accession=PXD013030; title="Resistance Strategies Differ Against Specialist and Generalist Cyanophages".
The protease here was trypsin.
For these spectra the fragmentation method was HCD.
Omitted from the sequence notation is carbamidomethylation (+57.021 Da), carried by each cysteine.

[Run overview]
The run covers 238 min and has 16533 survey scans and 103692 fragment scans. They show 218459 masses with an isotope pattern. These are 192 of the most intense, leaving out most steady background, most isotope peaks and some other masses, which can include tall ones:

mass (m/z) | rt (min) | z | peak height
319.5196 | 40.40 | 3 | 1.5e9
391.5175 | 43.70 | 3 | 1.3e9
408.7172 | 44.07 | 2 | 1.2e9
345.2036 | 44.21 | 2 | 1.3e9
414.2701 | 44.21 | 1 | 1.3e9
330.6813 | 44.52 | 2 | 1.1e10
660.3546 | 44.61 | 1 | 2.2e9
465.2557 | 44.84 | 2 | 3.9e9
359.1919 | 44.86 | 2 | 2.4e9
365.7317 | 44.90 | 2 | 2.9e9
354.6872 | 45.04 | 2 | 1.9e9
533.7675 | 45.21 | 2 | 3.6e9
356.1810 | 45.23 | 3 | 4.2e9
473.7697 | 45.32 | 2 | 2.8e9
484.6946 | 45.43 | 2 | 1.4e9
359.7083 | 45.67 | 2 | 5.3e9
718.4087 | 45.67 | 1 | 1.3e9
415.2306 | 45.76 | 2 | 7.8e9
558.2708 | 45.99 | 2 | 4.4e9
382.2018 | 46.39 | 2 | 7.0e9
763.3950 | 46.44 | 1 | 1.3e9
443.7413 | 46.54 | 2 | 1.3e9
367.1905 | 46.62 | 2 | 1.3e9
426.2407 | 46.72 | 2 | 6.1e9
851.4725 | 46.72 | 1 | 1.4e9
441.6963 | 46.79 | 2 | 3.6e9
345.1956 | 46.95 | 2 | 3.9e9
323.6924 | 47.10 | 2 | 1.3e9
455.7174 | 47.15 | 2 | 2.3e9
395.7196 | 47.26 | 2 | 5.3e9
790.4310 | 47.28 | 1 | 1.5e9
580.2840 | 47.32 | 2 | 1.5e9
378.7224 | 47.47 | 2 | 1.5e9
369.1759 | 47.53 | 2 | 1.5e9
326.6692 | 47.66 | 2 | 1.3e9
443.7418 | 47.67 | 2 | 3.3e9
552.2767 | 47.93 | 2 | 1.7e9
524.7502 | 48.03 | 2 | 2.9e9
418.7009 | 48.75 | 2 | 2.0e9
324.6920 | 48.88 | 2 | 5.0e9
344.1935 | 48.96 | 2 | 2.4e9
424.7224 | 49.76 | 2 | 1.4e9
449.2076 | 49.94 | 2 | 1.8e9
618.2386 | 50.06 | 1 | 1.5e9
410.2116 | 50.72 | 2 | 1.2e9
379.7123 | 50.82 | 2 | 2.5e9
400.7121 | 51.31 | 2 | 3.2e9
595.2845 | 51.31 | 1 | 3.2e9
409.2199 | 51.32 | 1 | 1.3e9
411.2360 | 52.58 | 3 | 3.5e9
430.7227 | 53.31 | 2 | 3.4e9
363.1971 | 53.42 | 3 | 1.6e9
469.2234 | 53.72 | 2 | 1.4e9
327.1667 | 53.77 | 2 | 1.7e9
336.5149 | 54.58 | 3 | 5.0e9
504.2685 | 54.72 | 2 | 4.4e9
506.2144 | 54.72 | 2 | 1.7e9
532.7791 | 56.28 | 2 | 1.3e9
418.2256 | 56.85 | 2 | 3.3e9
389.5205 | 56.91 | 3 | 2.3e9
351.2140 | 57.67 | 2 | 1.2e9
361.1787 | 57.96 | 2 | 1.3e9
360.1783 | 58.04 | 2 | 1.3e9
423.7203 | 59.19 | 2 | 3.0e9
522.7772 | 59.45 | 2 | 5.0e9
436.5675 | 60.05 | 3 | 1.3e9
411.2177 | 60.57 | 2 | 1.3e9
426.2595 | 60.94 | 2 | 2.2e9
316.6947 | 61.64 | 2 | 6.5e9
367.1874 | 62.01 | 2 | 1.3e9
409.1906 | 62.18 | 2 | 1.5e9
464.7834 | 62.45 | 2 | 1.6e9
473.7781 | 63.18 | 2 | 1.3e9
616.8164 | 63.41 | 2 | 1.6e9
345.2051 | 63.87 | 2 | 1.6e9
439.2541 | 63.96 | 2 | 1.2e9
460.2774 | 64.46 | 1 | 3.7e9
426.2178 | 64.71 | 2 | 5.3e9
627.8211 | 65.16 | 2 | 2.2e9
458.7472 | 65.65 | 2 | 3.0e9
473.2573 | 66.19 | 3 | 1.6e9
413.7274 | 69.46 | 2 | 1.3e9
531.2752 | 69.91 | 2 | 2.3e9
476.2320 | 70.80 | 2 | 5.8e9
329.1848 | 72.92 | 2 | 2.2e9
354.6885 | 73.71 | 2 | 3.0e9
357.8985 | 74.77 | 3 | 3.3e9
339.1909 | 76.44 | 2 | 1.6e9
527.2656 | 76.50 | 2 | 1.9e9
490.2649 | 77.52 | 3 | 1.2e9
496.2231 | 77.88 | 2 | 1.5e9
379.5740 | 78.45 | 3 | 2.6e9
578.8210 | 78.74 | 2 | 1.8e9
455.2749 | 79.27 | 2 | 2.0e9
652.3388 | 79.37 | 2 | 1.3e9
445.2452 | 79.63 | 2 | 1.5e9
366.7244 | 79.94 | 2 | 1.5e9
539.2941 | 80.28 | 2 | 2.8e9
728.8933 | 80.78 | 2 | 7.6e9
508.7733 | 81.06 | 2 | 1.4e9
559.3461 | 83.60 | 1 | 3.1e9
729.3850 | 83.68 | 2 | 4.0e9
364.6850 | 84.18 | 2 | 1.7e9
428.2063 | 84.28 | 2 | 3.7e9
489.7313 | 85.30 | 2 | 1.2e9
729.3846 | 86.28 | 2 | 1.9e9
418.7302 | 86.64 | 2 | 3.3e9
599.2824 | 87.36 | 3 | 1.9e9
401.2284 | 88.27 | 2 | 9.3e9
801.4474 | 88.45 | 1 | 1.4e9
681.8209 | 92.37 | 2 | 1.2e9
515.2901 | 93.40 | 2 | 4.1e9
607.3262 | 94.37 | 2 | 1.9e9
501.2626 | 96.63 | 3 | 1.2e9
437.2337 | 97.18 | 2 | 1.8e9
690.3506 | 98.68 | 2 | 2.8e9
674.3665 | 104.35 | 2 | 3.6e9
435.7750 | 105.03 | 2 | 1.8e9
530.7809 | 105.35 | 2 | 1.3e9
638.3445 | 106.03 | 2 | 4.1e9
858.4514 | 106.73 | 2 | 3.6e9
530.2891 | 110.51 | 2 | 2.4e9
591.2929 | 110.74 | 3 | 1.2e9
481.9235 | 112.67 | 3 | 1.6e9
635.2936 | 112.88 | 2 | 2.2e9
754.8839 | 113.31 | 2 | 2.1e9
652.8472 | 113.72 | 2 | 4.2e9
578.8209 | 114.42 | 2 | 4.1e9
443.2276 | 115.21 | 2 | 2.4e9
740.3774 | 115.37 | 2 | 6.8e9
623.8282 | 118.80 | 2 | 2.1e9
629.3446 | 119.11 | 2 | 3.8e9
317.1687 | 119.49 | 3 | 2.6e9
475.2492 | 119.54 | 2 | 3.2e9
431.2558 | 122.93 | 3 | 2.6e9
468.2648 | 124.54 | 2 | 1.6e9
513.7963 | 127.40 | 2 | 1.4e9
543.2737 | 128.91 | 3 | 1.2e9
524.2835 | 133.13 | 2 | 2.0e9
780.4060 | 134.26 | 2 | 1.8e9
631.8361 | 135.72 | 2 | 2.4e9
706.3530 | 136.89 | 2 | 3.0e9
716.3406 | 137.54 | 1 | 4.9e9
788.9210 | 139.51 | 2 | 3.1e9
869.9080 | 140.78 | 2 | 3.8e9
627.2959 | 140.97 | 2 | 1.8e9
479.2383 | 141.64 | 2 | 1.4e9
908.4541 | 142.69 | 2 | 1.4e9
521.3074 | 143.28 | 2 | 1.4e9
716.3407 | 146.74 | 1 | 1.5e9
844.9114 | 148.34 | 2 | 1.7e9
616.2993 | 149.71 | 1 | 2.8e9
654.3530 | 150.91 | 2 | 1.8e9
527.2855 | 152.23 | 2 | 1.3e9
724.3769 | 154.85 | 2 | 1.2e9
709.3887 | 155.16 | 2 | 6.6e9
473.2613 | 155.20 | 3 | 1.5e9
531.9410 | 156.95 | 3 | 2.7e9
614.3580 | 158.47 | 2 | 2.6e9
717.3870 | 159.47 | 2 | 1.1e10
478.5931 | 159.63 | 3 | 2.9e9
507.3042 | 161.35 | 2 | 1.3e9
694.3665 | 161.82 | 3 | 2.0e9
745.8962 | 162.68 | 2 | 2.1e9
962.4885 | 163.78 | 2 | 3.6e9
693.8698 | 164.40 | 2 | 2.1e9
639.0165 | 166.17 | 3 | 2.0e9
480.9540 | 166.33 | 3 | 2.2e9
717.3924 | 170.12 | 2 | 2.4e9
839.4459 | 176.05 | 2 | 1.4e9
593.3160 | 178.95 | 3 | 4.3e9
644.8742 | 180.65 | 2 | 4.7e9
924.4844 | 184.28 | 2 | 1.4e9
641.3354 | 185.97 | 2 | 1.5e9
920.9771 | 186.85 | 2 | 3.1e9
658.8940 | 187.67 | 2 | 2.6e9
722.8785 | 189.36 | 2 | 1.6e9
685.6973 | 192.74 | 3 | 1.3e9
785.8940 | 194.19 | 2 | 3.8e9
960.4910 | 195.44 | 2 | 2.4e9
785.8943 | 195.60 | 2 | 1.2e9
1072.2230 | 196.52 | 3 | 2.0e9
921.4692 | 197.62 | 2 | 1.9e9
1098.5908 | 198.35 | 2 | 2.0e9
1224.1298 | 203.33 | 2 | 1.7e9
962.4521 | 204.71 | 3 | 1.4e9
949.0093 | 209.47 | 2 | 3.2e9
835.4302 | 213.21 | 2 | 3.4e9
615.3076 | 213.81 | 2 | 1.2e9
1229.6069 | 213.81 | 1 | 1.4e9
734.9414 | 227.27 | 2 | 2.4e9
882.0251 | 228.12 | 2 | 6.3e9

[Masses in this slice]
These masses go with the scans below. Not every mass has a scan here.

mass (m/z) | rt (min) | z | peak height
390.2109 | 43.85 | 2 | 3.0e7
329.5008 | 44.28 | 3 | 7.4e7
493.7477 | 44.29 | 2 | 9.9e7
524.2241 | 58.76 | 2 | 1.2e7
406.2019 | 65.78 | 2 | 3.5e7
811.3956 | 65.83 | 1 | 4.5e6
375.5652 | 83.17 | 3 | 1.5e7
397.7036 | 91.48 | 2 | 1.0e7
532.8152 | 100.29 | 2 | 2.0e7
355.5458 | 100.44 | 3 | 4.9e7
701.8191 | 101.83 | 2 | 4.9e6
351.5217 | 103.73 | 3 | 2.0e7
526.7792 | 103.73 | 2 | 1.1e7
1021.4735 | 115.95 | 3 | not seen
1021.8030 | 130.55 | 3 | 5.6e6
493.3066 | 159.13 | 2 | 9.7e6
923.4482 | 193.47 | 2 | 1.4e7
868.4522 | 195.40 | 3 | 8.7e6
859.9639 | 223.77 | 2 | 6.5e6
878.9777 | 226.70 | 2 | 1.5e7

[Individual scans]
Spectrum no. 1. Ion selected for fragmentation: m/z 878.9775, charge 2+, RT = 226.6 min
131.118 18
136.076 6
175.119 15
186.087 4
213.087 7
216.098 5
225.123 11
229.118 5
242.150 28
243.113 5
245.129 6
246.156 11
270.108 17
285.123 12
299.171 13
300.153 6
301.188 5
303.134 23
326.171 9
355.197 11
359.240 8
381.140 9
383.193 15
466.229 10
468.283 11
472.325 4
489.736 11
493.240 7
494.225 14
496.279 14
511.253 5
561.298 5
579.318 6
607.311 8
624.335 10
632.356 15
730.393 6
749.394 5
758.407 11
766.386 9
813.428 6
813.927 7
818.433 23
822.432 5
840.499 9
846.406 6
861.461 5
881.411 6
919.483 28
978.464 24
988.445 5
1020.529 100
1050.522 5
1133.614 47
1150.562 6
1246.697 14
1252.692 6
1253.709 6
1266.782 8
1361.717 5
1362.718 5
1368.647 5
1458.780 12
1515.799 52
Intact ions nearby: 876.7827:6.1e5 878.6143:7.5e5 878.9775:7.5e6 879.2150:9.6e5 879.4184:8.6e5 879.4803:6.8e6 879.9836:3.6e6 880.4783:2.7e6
Annotated peaks: 175.119 = y1 +R; 246.156 = y2 +A; 359.240 = y3 +L; 472.325 = y4 +L; 632.356 = y5 +C; 818.433 = y6 +W; 919.483 = y7 +T; 1020.529 = y8 +T; 1133.614 = y9 +I; 1246.697 = y10 +L; 1361.717 = y11 +D; 1458.780 = y12 +P; 1515.799 = y13 +G; 758.407 = y13(2+); 822.432 = y14(2+) +Q; 242.150 = b2 +LQ; 299.171 = b3 +G; 511.253 = b5 +PD; 624.335 = b6 +L; 749.394 = y13-18(2+); 813.428 = y14-18(2+); 225.123 = b2-17; 493.240 = b5-18; 494.225 = b5-17; 607.311 = b6-17; 186.087 = internal QG; 213.087 = internal PD; 229.118 = internal DL; 270.108 = internal GPD; 326.171 = internal PDL; 383.193 = internal GPDL; 813.927 = y14-18(2+) iso1; 1362.718 = y11 iso1
Top candidate: LQGPDLITTWCLLAR - 0.99

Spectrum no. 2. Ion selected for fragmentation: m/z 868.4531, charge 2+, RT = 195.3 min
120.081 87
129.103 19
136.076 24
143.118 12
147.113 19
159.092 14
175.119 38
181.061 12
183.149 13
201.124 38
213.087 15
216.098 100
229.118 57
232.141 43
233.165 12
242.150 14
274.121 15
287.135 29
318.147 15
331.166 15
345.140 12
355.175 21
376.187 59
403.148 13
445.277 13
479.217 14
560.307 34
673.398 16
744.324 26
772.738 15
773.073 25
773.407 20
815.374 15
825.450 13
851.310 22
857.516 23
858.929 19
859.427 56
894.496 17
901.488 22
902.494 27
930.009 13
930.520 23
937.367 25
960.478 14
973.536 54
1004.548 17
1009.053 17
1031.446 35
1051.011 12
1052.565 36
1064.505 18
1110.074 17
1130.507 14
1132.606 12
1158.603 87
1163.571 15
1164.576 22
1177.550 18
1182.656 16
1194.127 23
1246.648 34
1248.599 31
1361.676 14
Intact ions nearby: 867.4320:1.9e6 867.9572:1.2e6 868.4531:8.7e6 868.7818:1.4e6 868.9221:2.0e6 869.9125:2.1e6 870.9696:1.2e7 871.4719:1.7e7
Annotated peaks: 147.113 = y1 +K; 445.277 = y4 +QAV; 560.307 = y5 +D; 857.516 = y8 +ALI; 1004.548 = y9 +M(+15.99); 1132.606 = y10 +Q; 1246.648 = y11 +N; 229.118 = b2 +DL; 376.187 = b3 +F; 129.103 = y1-18; 1182.656 = y11-64; 201.124 = a2; 120.081 = immonium F
Top candidate: DLFINQM(+15.99)ALIDQAVK at M+1 - 0.55 / DLFIN(+0.98)QM(+15.99)ALIDQAVK - 0.35
Deamidation and a 13C precursor both add about 1 Da.

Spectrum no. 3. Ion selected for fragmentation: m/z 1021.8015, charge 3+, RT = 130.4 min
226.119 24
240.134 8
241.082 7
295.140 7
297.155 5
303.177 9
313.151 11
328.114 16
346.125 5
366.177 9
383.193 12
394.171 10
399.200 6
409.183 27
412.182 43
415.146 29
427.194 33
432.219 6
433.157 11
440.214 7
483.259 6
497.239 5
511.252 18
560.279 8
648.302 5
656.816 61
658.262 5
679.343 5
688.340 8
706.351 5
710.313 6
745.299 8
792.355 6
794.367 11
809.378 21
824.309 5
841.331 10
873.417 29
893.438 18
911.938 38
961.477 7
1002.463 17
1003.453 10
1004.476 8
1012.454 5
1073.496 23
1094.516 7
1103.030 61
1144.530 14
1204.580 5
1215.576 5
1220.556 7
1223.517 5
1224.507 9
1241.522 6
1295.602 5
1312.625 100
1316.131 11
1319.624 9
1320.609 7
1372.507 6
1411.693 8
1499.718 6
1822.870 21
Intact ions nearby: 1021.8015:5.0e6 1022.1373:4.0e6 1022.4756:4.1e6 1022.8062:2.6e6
Annotated peaks: 303.177 = y2 +QR; 432.219 = y3 +E; 560.279 = y4 +Q; 688.340 = y5 +Q; 873.417 = y7 +GQ; 1002.463 = y8 +E; 1073.496 = y9 +A; 1144.530 = y10 +A; 1215.576 = y11 +A; 1312.625 = y12 +P; 656.816 = y12(2+); 1411.693 = y13 +V; 706.351 = y13(2+); 1822.870 = y18; 911.938 = y18(2+); 961.477 = y19(2+) +V; 1295.602 = y12-17; 648.302 = y12-17(2+); 1224.507 = b12-17; 226.119 = internal PQ; 240.134 = internal PAA; 295.140 = internal SPQ-18; 297.155 = internal PGAA; 313.151 = internal SPQ; 383.193 = internal ADVP; 412.182 = internal PGAAD; 427.194 = internal PQSN; 440.214 = internal PAAAE; 497.239 = internal PAAAEG; 511.252 = internal PGAADV
Top candidate: (+43.01)-TDSSPQSNPNAVPGAADVPAAAEGQQQEQR - 0.25 / anything else - 0.75

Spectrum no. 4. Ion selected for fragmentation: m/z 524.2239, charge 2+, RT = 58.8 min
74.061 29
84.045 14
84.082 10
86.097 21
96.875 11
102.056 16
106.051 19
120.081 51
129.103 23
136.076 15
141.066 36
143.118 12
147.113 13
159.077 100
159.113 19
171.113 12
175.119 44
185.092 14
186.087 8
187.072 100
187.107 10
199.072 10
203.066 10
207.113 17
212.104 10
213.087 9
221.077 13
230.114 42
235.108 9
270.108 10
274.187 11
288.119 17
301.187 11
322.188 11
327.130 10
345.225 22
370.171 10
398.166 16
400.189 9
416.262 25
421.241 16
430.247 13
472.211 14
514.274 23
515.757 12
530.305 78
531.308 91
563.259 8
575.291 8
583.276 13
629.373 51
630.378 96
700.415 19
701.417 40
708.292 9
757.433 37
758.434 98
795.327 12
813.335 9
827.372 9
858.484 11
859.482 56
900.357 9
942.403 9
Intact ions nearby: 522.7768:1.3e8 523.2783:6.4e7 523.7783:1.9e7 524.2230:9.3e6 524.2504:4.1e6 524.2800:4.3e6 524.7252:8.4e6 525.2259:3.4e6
Annotated peaks: 106.051 = y1 +S; 221.077 = y2 +D; 813.335 = y7; 900.357 = y8 +S; 235.108 = b2 +FS; 563.259 = b5 +GRN(+0.98); 827.372 = b7 +TY; 942.403 = b8 +D; 203.066 = y2-18; 795.327 = y7-18; 398.166 = y7-18(2+); 207.113 = a2; 74.061 = immonium T; 120.081 = immonium F; 136.076 = immonium Y
Top candidate: FSGRN(+0.98)TYDS - 0.60 / anything else - 0.40

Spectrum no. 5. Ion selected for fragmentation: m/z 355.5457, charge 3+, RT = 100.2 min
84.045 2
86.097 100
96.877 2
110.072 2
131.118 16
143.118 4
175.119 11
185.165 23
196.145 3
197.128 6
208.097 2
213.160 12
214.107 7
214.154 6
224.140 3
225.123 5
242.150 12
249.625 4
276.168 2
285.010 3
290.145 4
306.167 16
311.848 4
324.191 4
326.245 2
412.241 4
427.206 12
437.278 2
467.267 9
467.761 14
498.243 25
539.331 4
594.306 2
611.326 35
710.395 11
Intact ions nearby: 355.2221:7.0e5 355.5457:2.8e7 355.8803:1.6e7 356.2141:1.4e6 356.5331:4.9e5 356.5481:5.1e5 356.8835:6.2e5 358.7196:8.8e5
Annotated peaks: 175.119 = y1 +R; 290.145 = y2 +D; 427.206 = y3 +H; 214.107 = y3(2+); 498.243 = y4 +A; 249.625 = y4(2+); 611.326 = y5 +L; 306.167 = y5(2+); 710.395 = y6 +V; 412.241 = y7(2+) +L; 242.150 = b2 +LQ; 467.267 = y8-18(2+); 467.761 = y8-17(2+); 224.140 = b2-18; 225.123 = b2-17; 437.278 = b4-17; 214.154 = a2; 185.165 = internal LV-28; 213.160 = internal LV; 326.245 = internal LVL; 84.045 = immonium Q-17; 86.097 = immonium L/I; 110.072 = immonium H
Top candidate: LQLVLAHDR - 0.99

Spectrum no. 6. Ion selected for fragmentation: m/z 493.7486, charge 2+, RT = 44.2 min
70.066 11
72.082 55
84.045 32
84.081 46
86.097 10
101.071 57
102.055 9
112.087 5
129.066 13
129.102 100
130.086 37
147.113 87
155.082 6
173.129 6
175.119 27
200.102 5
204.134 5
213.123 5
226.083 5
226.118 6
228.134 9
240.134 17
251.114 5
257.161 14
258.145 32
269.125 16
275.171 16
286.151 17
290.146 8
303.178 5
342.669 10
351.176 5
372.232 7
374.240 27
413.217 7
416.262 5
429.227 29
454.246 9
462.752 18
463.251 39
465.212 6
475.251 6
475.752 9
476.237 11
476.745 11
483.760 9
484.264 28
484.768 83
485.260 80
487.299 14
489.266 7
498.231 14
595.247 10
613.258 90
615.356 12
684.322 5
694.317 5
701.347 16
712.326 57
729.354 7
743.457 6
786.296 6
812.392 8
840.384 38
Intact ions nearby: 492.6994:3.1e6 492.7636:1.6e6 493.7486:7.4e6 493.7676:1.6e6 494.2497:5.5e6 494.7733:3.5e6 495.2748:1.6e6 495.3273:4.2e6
Annotated peaks: 147.113 = y1 +K; 275.171 = y2 +Q; 374.240 = y3 +V; 489.266 = y4 +D; 701.347 = y6 +PD; 351.176 = y6(2+); 429.227 = y7(2+) +R; 286.151 = b2 +ER; 498.231 = b4 +PD; 613.258 = b5 +D; 712.326 = b6 +V; 840.384 = b7 +Q; 129.102 = y1-18; 130.086 = y1-17; 257.161 = y2-18; 258.145 = y2-17; 684.322 = y6-17; 269.125 = b2-17; 595.247 = b5-18; 694.317 = b6-18; 102.055 = a1; 812.392 = a7; 228.134 = internal VQ; 70.066 = immonium P; 72.082 = immonium V; 84.045 = immonium E-18; 84.081 = immonium K-17; 101.071 = immonium Q; 112.087 = immonium R-17
Top candidate: ERPDDVQK - 0.99

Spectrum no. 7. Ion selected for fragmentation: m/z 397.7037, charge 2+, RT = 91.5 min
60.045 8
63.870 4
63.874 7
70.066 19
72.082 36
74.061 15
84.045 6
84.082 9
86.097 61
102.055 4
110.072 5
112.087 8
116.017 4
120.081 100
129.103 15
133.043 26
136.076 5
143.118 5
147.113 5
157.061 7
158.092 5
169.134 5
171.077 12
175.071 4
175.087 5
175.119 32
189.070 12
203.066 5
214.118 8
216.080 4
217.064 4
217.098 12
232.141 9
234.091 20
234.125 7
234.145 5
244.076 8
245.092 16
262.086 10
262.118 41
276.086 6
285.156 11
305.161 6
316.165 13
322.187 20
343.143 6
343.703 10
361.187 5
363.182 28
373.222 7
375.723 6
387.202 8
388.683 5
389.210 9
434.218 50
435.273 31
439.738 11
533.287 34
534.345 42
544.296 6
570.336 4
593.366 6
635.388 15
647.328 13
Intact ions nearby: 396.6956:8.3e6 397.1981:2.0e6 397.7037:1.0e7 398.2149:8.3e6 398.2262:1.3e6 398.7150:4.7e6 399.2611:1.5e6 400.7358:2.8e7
Annotated peaks: 175.119 = y1 +R; 232.141 = y2 +G; 363.182 = y3 +M; 434.218 = y4 +A; 533.287 = y5 +V; 647.328 = y6 +N; 262.118 = b2 +FN; 361.187 = b3 +V; 158.092 = y1-17; 245.092 = b2-17; 234.125 = a2; 189.070 = internal MG; 214.118 = internal NV; 285.156 = internal NVA; 72.082 = immonium V; 112.087 = immonium R-17; 120.081 = immonium F
Top candidate: FNVAMGR - 0.99

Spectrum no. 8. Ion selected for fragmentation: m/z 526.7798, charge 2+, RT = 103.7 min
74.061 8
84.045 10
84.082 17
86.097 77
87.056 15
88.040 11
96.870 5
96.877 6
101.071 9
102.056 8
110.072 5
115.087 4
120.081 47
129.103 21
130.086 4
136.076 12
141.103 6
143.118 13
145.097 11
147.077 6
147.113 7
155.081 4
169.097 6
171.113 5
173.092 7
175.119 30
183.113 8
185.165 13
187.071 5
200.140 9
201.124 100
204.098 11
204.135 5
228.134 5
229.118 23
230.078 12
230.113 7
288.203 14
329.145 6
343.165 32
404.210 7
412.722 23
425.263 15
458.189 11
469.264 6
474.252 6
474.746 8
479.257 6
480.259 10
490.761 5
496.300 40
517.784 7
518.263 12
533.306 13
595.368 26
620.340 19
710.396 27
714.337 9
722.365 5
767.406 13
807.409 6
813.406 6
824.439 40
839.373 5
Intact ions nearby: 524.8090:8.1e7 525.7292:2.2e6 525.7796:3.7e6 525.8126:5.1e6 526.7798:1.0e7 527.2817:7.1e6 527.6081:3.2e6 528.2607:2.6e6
Annotated peaks: 175.119 = y1 +R; 288.203 = y2 +L; 425.263 = y3 +H; 496.300 = y4 +A; 595.368 = y5 +V; 710.396 = y6 +D; 824.439 = y7 +N; 412.722 = y7(2+); 469.264 = y8(2+) +L; 229.118 = b2 +DL; 343.165 = b3 +N; 458.189 = b4 +D; 807.409 = y7-17; 404.210 = y7-17(2+); 88.040 = a1; 201.124 = a2; 518.263 = parent-17(2+); 143.118 = internal VA-28; 171.113 = internal VA; 200.140 = internal LN-28; 228.134 = internal LN; 230.078 = internal ND; 329.145 = internal NDV; 86.097 = immonium L/I; 87.056 = immonium N; 110.072 = immonium H
Top candidate: DLNDVAHLR - 0.99

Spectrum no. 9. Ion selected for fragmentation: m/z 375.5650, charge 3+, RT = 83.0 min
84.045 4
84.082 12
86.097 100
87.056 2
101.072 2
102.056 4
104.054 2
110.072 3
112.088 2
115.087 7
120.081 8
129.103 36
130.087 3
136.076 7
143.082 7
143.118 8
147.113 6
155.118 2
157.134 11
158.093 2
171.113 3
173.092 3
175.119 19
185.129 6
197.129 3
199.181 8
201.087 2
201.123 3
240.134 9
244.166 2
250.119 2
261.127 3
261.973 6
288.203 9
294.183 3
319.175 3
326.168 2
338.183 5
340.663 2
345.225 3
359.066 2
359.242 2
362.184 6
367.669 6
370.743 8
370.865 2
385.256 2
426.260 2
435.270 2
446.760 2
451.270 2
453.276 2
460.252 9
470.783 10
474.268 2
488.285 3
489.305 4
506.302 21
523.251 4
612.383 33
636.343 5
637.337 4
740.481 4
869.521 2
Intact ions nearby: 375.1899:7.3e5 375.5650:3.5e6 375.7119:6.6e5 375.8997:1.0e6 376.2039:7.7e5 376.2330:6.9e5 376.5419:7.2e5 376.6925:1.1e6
Annotated peaks: 175.119 = y1 +R; 288.203 = y2 +L; 612.383 = y5 +PNL; 740.481 = y6 +K; 370.743 = y6(2+); 869.521 = y7 +E; 470.783 = y8(2+) +A; 506.302 = y9(2+) +A; 185.129 = b2 +IA; 158.093 = y1-17; 426.260 = y7-18(2+); 157.134 = a2; 115.087 = internal AA-28; 143.082 = internal AA; 173.092 = internal AE-28; 201.087 = internal AE; 84.045 = immonium E-18; 84.082 = immonium K-17; 86.097 = immonium L/I; 87.056 = immonium N; 102.056 = immonium E; 112.088 = immonium R-17
Top candidate: IAAEKPNLLR - 0.99

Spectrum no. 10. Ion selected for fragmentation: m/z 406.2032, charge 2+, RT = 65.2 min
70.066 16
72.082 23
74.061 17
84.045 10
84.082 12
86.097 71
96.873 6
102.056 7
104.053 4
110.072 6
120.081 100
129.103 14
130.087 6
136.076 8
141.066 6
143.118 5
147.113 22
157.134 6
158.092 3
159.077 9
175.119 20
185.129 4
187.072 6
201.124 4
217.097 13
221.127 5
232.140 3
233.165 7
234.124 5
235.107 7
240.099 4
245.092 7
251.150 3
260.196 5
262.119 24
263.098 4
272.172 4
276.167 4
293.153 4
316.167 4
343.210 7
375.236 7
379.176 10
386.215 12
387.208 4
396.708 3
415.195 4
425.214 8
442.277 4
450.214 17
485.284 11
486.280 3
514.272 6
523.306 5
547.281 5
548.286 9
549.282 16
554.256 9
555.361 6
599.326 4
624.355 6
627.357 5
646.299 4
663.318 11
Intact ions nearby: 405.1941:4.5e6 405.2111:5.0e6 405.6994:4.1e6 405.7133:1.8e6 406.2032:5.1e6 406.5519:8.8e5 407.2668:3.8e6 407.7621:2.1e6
Annotated peaks: 175.119 = y1 +R; 232.140 = y2 +G; 379.176 = y3 +M(+15.99); 450.214 = y4 +A; 549.282 = y5 +V; 663.318 = y6 +N; 262.119 = b2 +FN; 158.092 = y1-17; 386.215 = y4-64; 217.097 = y4-17(2+); 485.284 = y5-64; 599.326 = y6-64; 646.299 = y6-17; 245.092 = b2-17; 415.195 = b4-17; 234.124 = a2; 72.082 = immonium V; 104.053 = immonium M; 120.081 = immonium F
Top candidate: FNVAM(+15.99)GR at M+1 - 0.99

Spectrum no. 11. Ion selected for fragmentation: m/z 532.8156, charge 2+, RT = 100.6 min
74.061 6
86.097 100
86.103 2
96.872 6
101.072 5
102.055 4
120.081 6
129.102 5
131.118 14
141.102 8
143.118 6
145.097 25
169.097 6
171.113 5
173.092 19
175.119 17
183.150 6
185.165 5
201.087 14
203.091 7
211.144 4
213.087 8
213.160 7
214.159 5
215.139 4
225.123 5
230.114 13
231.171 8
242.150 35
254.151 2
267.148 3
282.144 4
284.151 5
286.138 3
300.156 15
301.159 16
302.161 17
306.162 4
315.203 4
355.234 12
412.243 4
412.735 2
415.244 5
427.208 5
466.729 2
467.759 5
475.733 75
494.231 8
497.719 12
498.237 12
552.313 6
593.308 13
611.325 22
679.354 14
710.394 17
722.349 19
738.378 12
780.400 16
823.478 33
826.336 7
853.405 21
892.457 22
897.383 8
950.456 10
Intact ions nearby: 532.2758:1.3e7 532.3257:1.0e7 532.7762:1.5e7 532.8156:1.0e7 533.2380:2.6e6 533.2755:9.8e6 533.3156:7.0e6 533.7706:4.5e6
The same neutral mass as scan 5, in a different charge state and at about the same time. Recurring here: scan 5's b2, y1, y3, y4, y5, y6 and y7(2+).
Annotated peaks: 175.119 = y1 +R; 427.208 = y3 +HD; 498.237 = y4 +A; 611.325 = y5 +L; 710.394 = y6 +V; 823.478 = y7 +L; 412.243 = y7(2+); 242.150 = b2 +LQ; 355.234 = b3 +L; 467.759 = y8-17(2+); 225.123 = b2-17; 86.097 = immonium L/I; 101.072 = immonium Q
Top candidate: LQLVLAHDR - 0.99

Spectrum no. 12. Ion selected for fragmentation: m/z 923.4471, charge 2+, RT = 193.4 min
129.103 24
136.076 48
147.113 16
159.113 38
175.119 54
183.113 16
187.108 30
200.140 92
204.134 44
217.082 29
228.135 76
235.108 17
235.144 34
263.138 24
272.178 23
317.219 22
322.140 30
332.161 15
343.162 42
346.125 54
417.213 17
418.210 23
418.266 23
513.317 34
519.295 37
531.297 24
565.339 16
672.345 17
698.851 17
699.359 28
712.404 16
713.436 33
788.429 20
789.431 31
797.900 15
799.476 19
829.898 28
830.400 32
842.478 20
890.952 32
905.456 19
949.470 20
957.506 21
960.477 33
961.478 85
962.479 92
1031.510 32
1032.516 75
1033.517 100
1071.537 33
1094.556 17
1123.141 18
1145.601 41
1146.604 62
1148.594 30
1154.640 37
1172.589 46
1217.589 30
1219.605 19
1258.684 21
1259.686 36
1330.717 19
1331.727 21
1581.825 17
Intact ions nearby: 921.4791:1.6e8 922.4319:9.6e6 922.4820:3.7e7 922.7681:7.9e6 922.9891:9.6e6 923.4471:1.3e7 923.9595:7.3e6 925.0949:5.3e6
Annotated peaks: 147.113 = y1 +K; 204.134 = y2 +G; 317.219 = y3 +L; 418.266 = y4 +T; 565.339 = y5 +F; 712.404 = y6 +F; 698.851 = y12(2+); 829.898 = y14(2+) +FD; 187.108 = b2 +SV; 129.103 = y1-18; 797.900 = y14-64(2+); 159.113 = a2; 890.952 = parent-64(2+); 699.359 = y12(2+) iso1; 830.400 = y14(2+) iso1
Top candidate: SVFDGM(+15.99)TEHLFFTLGK at M+1 - 0.90

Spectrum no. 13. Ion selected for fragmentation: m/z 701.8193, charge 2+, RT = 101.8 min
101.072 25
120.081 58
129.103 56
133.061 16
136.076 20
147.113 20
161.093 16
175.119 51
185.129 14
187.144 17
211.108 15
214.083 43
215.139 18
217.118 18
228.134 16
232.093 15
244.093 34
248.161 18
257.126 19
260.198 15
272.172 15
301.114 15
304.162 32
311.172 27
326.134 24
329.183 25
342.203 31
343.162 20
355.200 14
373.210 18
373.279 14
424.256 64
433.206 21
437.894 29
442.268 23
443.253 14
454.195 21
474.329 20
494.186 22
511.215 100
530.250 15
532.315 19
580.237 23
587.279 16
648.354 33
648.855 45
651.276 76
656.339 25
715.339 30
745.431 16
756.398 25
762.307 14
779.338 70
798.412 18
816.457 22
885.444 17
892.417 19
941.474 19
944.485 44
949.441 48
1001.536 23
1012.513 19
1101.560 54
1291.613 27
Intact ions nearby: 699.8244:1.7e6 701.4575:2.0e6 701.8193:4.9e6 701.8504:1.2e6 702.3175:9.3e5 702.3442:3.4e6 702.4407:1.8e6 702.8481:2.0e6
Annotated peaks: 175.119 = y1 +R; 304.162 = y2 +E; 433.206 = y3 +E; 580.237 = y4 +M(+15.99); 651.276 = y5 +A; 779.338 = y6 +Q; 892.417 = y7 +L; 949.441 = y8 +G; 211.108 = b2 +(-17.03)-QV; 326.134 = b3 +D; 454.195 = b4 +Q; 511.215 = b5 +G; 587.279 = y5-64; 715.339 = y6-64; 762.307 = y6-17; 885.444 = y8-64; 530.250 = y9-18(2+); 494.186 = b5-17; 301.114 = internal DQG; 343.162 = internal VDQ; 101.072 = immonium Q
Top candidate: (-17.03)-QVDQGLQAM(+15.99)EER - 0.99

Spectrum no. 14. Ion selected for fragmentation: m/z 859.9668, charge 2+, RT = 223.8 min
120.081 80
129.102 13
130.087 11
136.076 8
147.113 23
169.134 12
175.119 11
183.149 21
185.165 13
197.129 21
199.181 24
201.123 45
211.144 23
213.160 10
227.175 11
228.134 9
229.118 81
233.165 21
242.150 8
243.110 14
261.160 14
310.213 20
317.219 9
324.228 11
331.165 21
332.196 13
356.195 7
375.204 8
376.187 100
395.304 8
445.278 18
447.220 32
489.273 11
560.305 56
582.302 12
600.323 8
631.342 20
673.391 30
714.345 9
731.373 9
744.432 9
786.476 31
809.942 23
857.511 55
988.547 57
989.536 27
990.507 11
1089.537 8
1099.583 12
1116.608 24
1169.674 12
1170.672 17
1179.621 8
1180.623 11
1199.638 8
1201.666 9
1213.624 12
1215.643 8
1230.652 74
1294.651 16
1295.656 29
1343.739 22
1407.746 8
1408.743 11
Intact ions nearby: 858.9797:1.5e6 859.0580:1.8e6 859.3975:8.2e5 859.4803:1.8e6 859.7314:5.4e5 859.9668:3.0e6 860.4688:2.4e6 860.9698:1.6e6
Annotated peaks: 147.113 = y1 +K; 317.219 = y3 +AV; 445.278 = y4 +Q; 560.305 = y5 +D; 673.391 = y6 +I; 786.476 = y7 +L; 857.511 = y8 +A; 988.547 = y9 +M; 1116.608 = y10 +Q; 1230.652 = y11 +N; 1343.739 = y12 +I; 229.118 = b2 +DL; 376.187 = b3 +F; 489.273 = b4 +I; 731.373 = b6 +NQ; 129.102 = y1-18; 130.087 = y1-17; 1099.583 = y10-17; 1213.624 = y11-17; 714.345 = b6-17; 201.123 = a2; 199.181 = internal LI-28; 227.175 = internal LI; 228.134 = internal IN; 233.165 = internal LF-28; 243.110 = internal NQ; 261.160 = internal LF; 356.195 = internal INQ; 375.204 = internal FIN; 120.081 = immonium F
Top candidate: DLFINQMALIDQAVK - 0.99

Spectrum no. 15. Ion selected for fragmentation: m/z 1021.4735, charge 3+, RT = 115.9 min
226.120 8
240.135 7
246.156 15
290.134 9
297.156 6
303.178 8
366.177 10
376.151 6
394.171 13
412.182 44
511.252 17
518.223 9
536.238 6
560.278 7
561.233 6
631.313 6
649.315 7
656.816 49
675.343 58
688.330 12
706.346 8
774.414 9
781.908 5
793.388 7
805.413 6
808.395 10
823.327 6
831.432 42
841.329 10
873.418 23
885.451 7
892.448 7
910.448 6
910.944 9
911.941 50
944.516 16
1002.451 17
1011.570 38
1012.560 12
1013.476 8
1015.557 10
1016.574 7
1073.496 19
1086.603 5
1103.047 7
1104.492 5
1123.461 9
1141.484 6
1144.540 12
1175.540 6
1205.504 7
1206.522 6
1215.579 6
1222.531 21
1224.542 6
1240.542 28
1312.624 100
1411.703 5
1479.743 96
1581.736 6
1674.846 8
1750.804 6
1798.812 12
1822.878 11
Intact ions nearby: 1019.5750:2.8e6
Annotated peaks: 303.178 = y2 +QR; 560.278 = y4 +QE; 688.330 = y5 +Q; 873.418 = y7 +GQ; 1002.451 = y8 +E; 1073.496 = y9 +A; 1144.540 = y10 +A; 1215.579 = y11 +A; 1312.624 = y12 +P; 656.816 = y12(2+); 1411.703 = y13 +V; 706.346 = y13(2+); 1822.878 = y18; 911.941 = y18(2+); 1141.484 = b11; 1240.542 = b12 +V; 1750.804 = b18; 841.329 = b8-18; 1123.461 = b11-18; 1222.531 = b12-18; 226.120 = internal PQ; 240.135 = internal PAA; 297.156 = internal PGAA; 412.182 = internal PGAAD; 511.252 = internal PGAADV
Top candidate: (+42.01)-TDSSPQSNPNAVPGAADVPAAAEGQQQEQR - 0.90

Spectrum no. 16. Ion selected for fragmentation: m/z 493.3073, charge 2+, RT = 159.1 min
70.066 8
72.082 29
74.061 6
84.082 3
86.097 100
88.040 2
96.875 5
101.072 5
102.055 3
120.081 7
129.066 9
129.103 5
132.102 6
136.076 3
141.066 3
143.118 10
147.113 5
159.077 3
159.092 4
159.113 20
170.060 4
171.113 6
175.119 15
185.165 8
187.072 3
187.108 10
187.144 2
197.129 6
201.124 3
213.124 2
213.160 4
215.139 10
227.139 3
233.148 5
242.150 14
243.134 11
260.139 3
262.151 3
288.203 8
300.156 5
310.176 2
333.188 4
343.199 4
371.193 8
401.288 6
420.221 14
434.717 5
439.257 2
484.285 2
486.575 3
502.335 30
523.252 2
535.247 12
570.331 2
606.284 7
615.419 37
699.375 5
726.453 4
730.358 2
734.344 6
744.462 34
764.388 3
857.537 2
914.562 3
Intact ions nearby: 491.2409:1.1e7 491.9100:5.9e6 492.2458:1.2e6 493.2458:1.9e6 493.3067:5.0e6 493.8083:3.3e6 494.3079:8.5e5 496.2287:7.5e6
Annotated peaks: 175.119 = y1 +R; 288.203 = y2 +I; 401.288 = y3 +L; 502.335 = y4 +T; 615.419 = y5 +I; 744.462 = y6 +E; 914.562 = y8 +GL; 129.066 = b2 +AG; 242.150 = b3 +L; 371.193 = b4 +E; 726.453 = y6-18; 101.072 = a2; 343.199 = a4; 143.118 = internal GL-28; 171.113 = internal GL; 187.144 = internal IT-28; 197.129 = internal IT-18; 215.139 = internal IT; 243.134 = internal LE; 300.156 = internal GLE; 74.061 = immonium T; 86.097 = immonium L/I; 102.055 = immonium E
Top candidate: AGLEITLIR - 0.99

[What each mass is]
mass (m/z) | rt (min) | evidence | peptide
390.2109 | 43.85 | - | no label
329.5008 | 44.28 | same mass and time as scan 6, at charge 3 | ERPDDVQK
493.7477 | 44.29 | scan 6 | ERPDDVQK
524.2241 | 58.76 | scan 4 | FSGRN(+0.98)TYDS (uncertain)
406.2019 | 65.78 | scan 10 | FNVAM(+15.99)GR at M+1
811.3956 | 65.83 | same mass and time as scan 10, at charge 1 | FNVAM(+15.99)GR at M+1
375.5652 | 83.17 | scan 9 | IAAEKPNLLR
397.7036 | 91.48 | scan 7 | FNVAMGR
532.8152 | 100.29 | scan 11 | LQLVLAHDR
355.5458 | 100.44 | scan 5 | LQLVLAHDR
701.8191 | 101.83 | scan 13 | (-17.03)-QVDQGLQAM(+15.99)EER
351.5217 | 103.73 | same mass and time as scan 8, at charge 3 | DLNDVAHLR
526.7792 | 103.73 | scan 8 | DLNDVAHLR
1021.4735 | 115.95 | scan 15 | (+42.01)-TDSSPQSNPNAVPGAADVPAAAEGQQQEQR
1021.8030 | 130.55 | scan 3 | (+43.01)-TDSSPQSNPNAVPGAADVPAAAEGQQQEQR (only a guess)
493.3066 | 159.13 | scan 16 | AGLEITLIR
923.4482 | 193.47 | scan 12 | SVFDGM(+15.99)TEHLFFTLGK at M+1
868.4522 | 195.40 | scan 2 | DLFINQM(+15.99)ALIDQAVK at M+1 (uncertain)
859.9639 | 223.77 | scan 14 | DLFINQMALIDQAVK
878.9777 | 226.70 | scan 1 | LQGPDLITTWCLLAR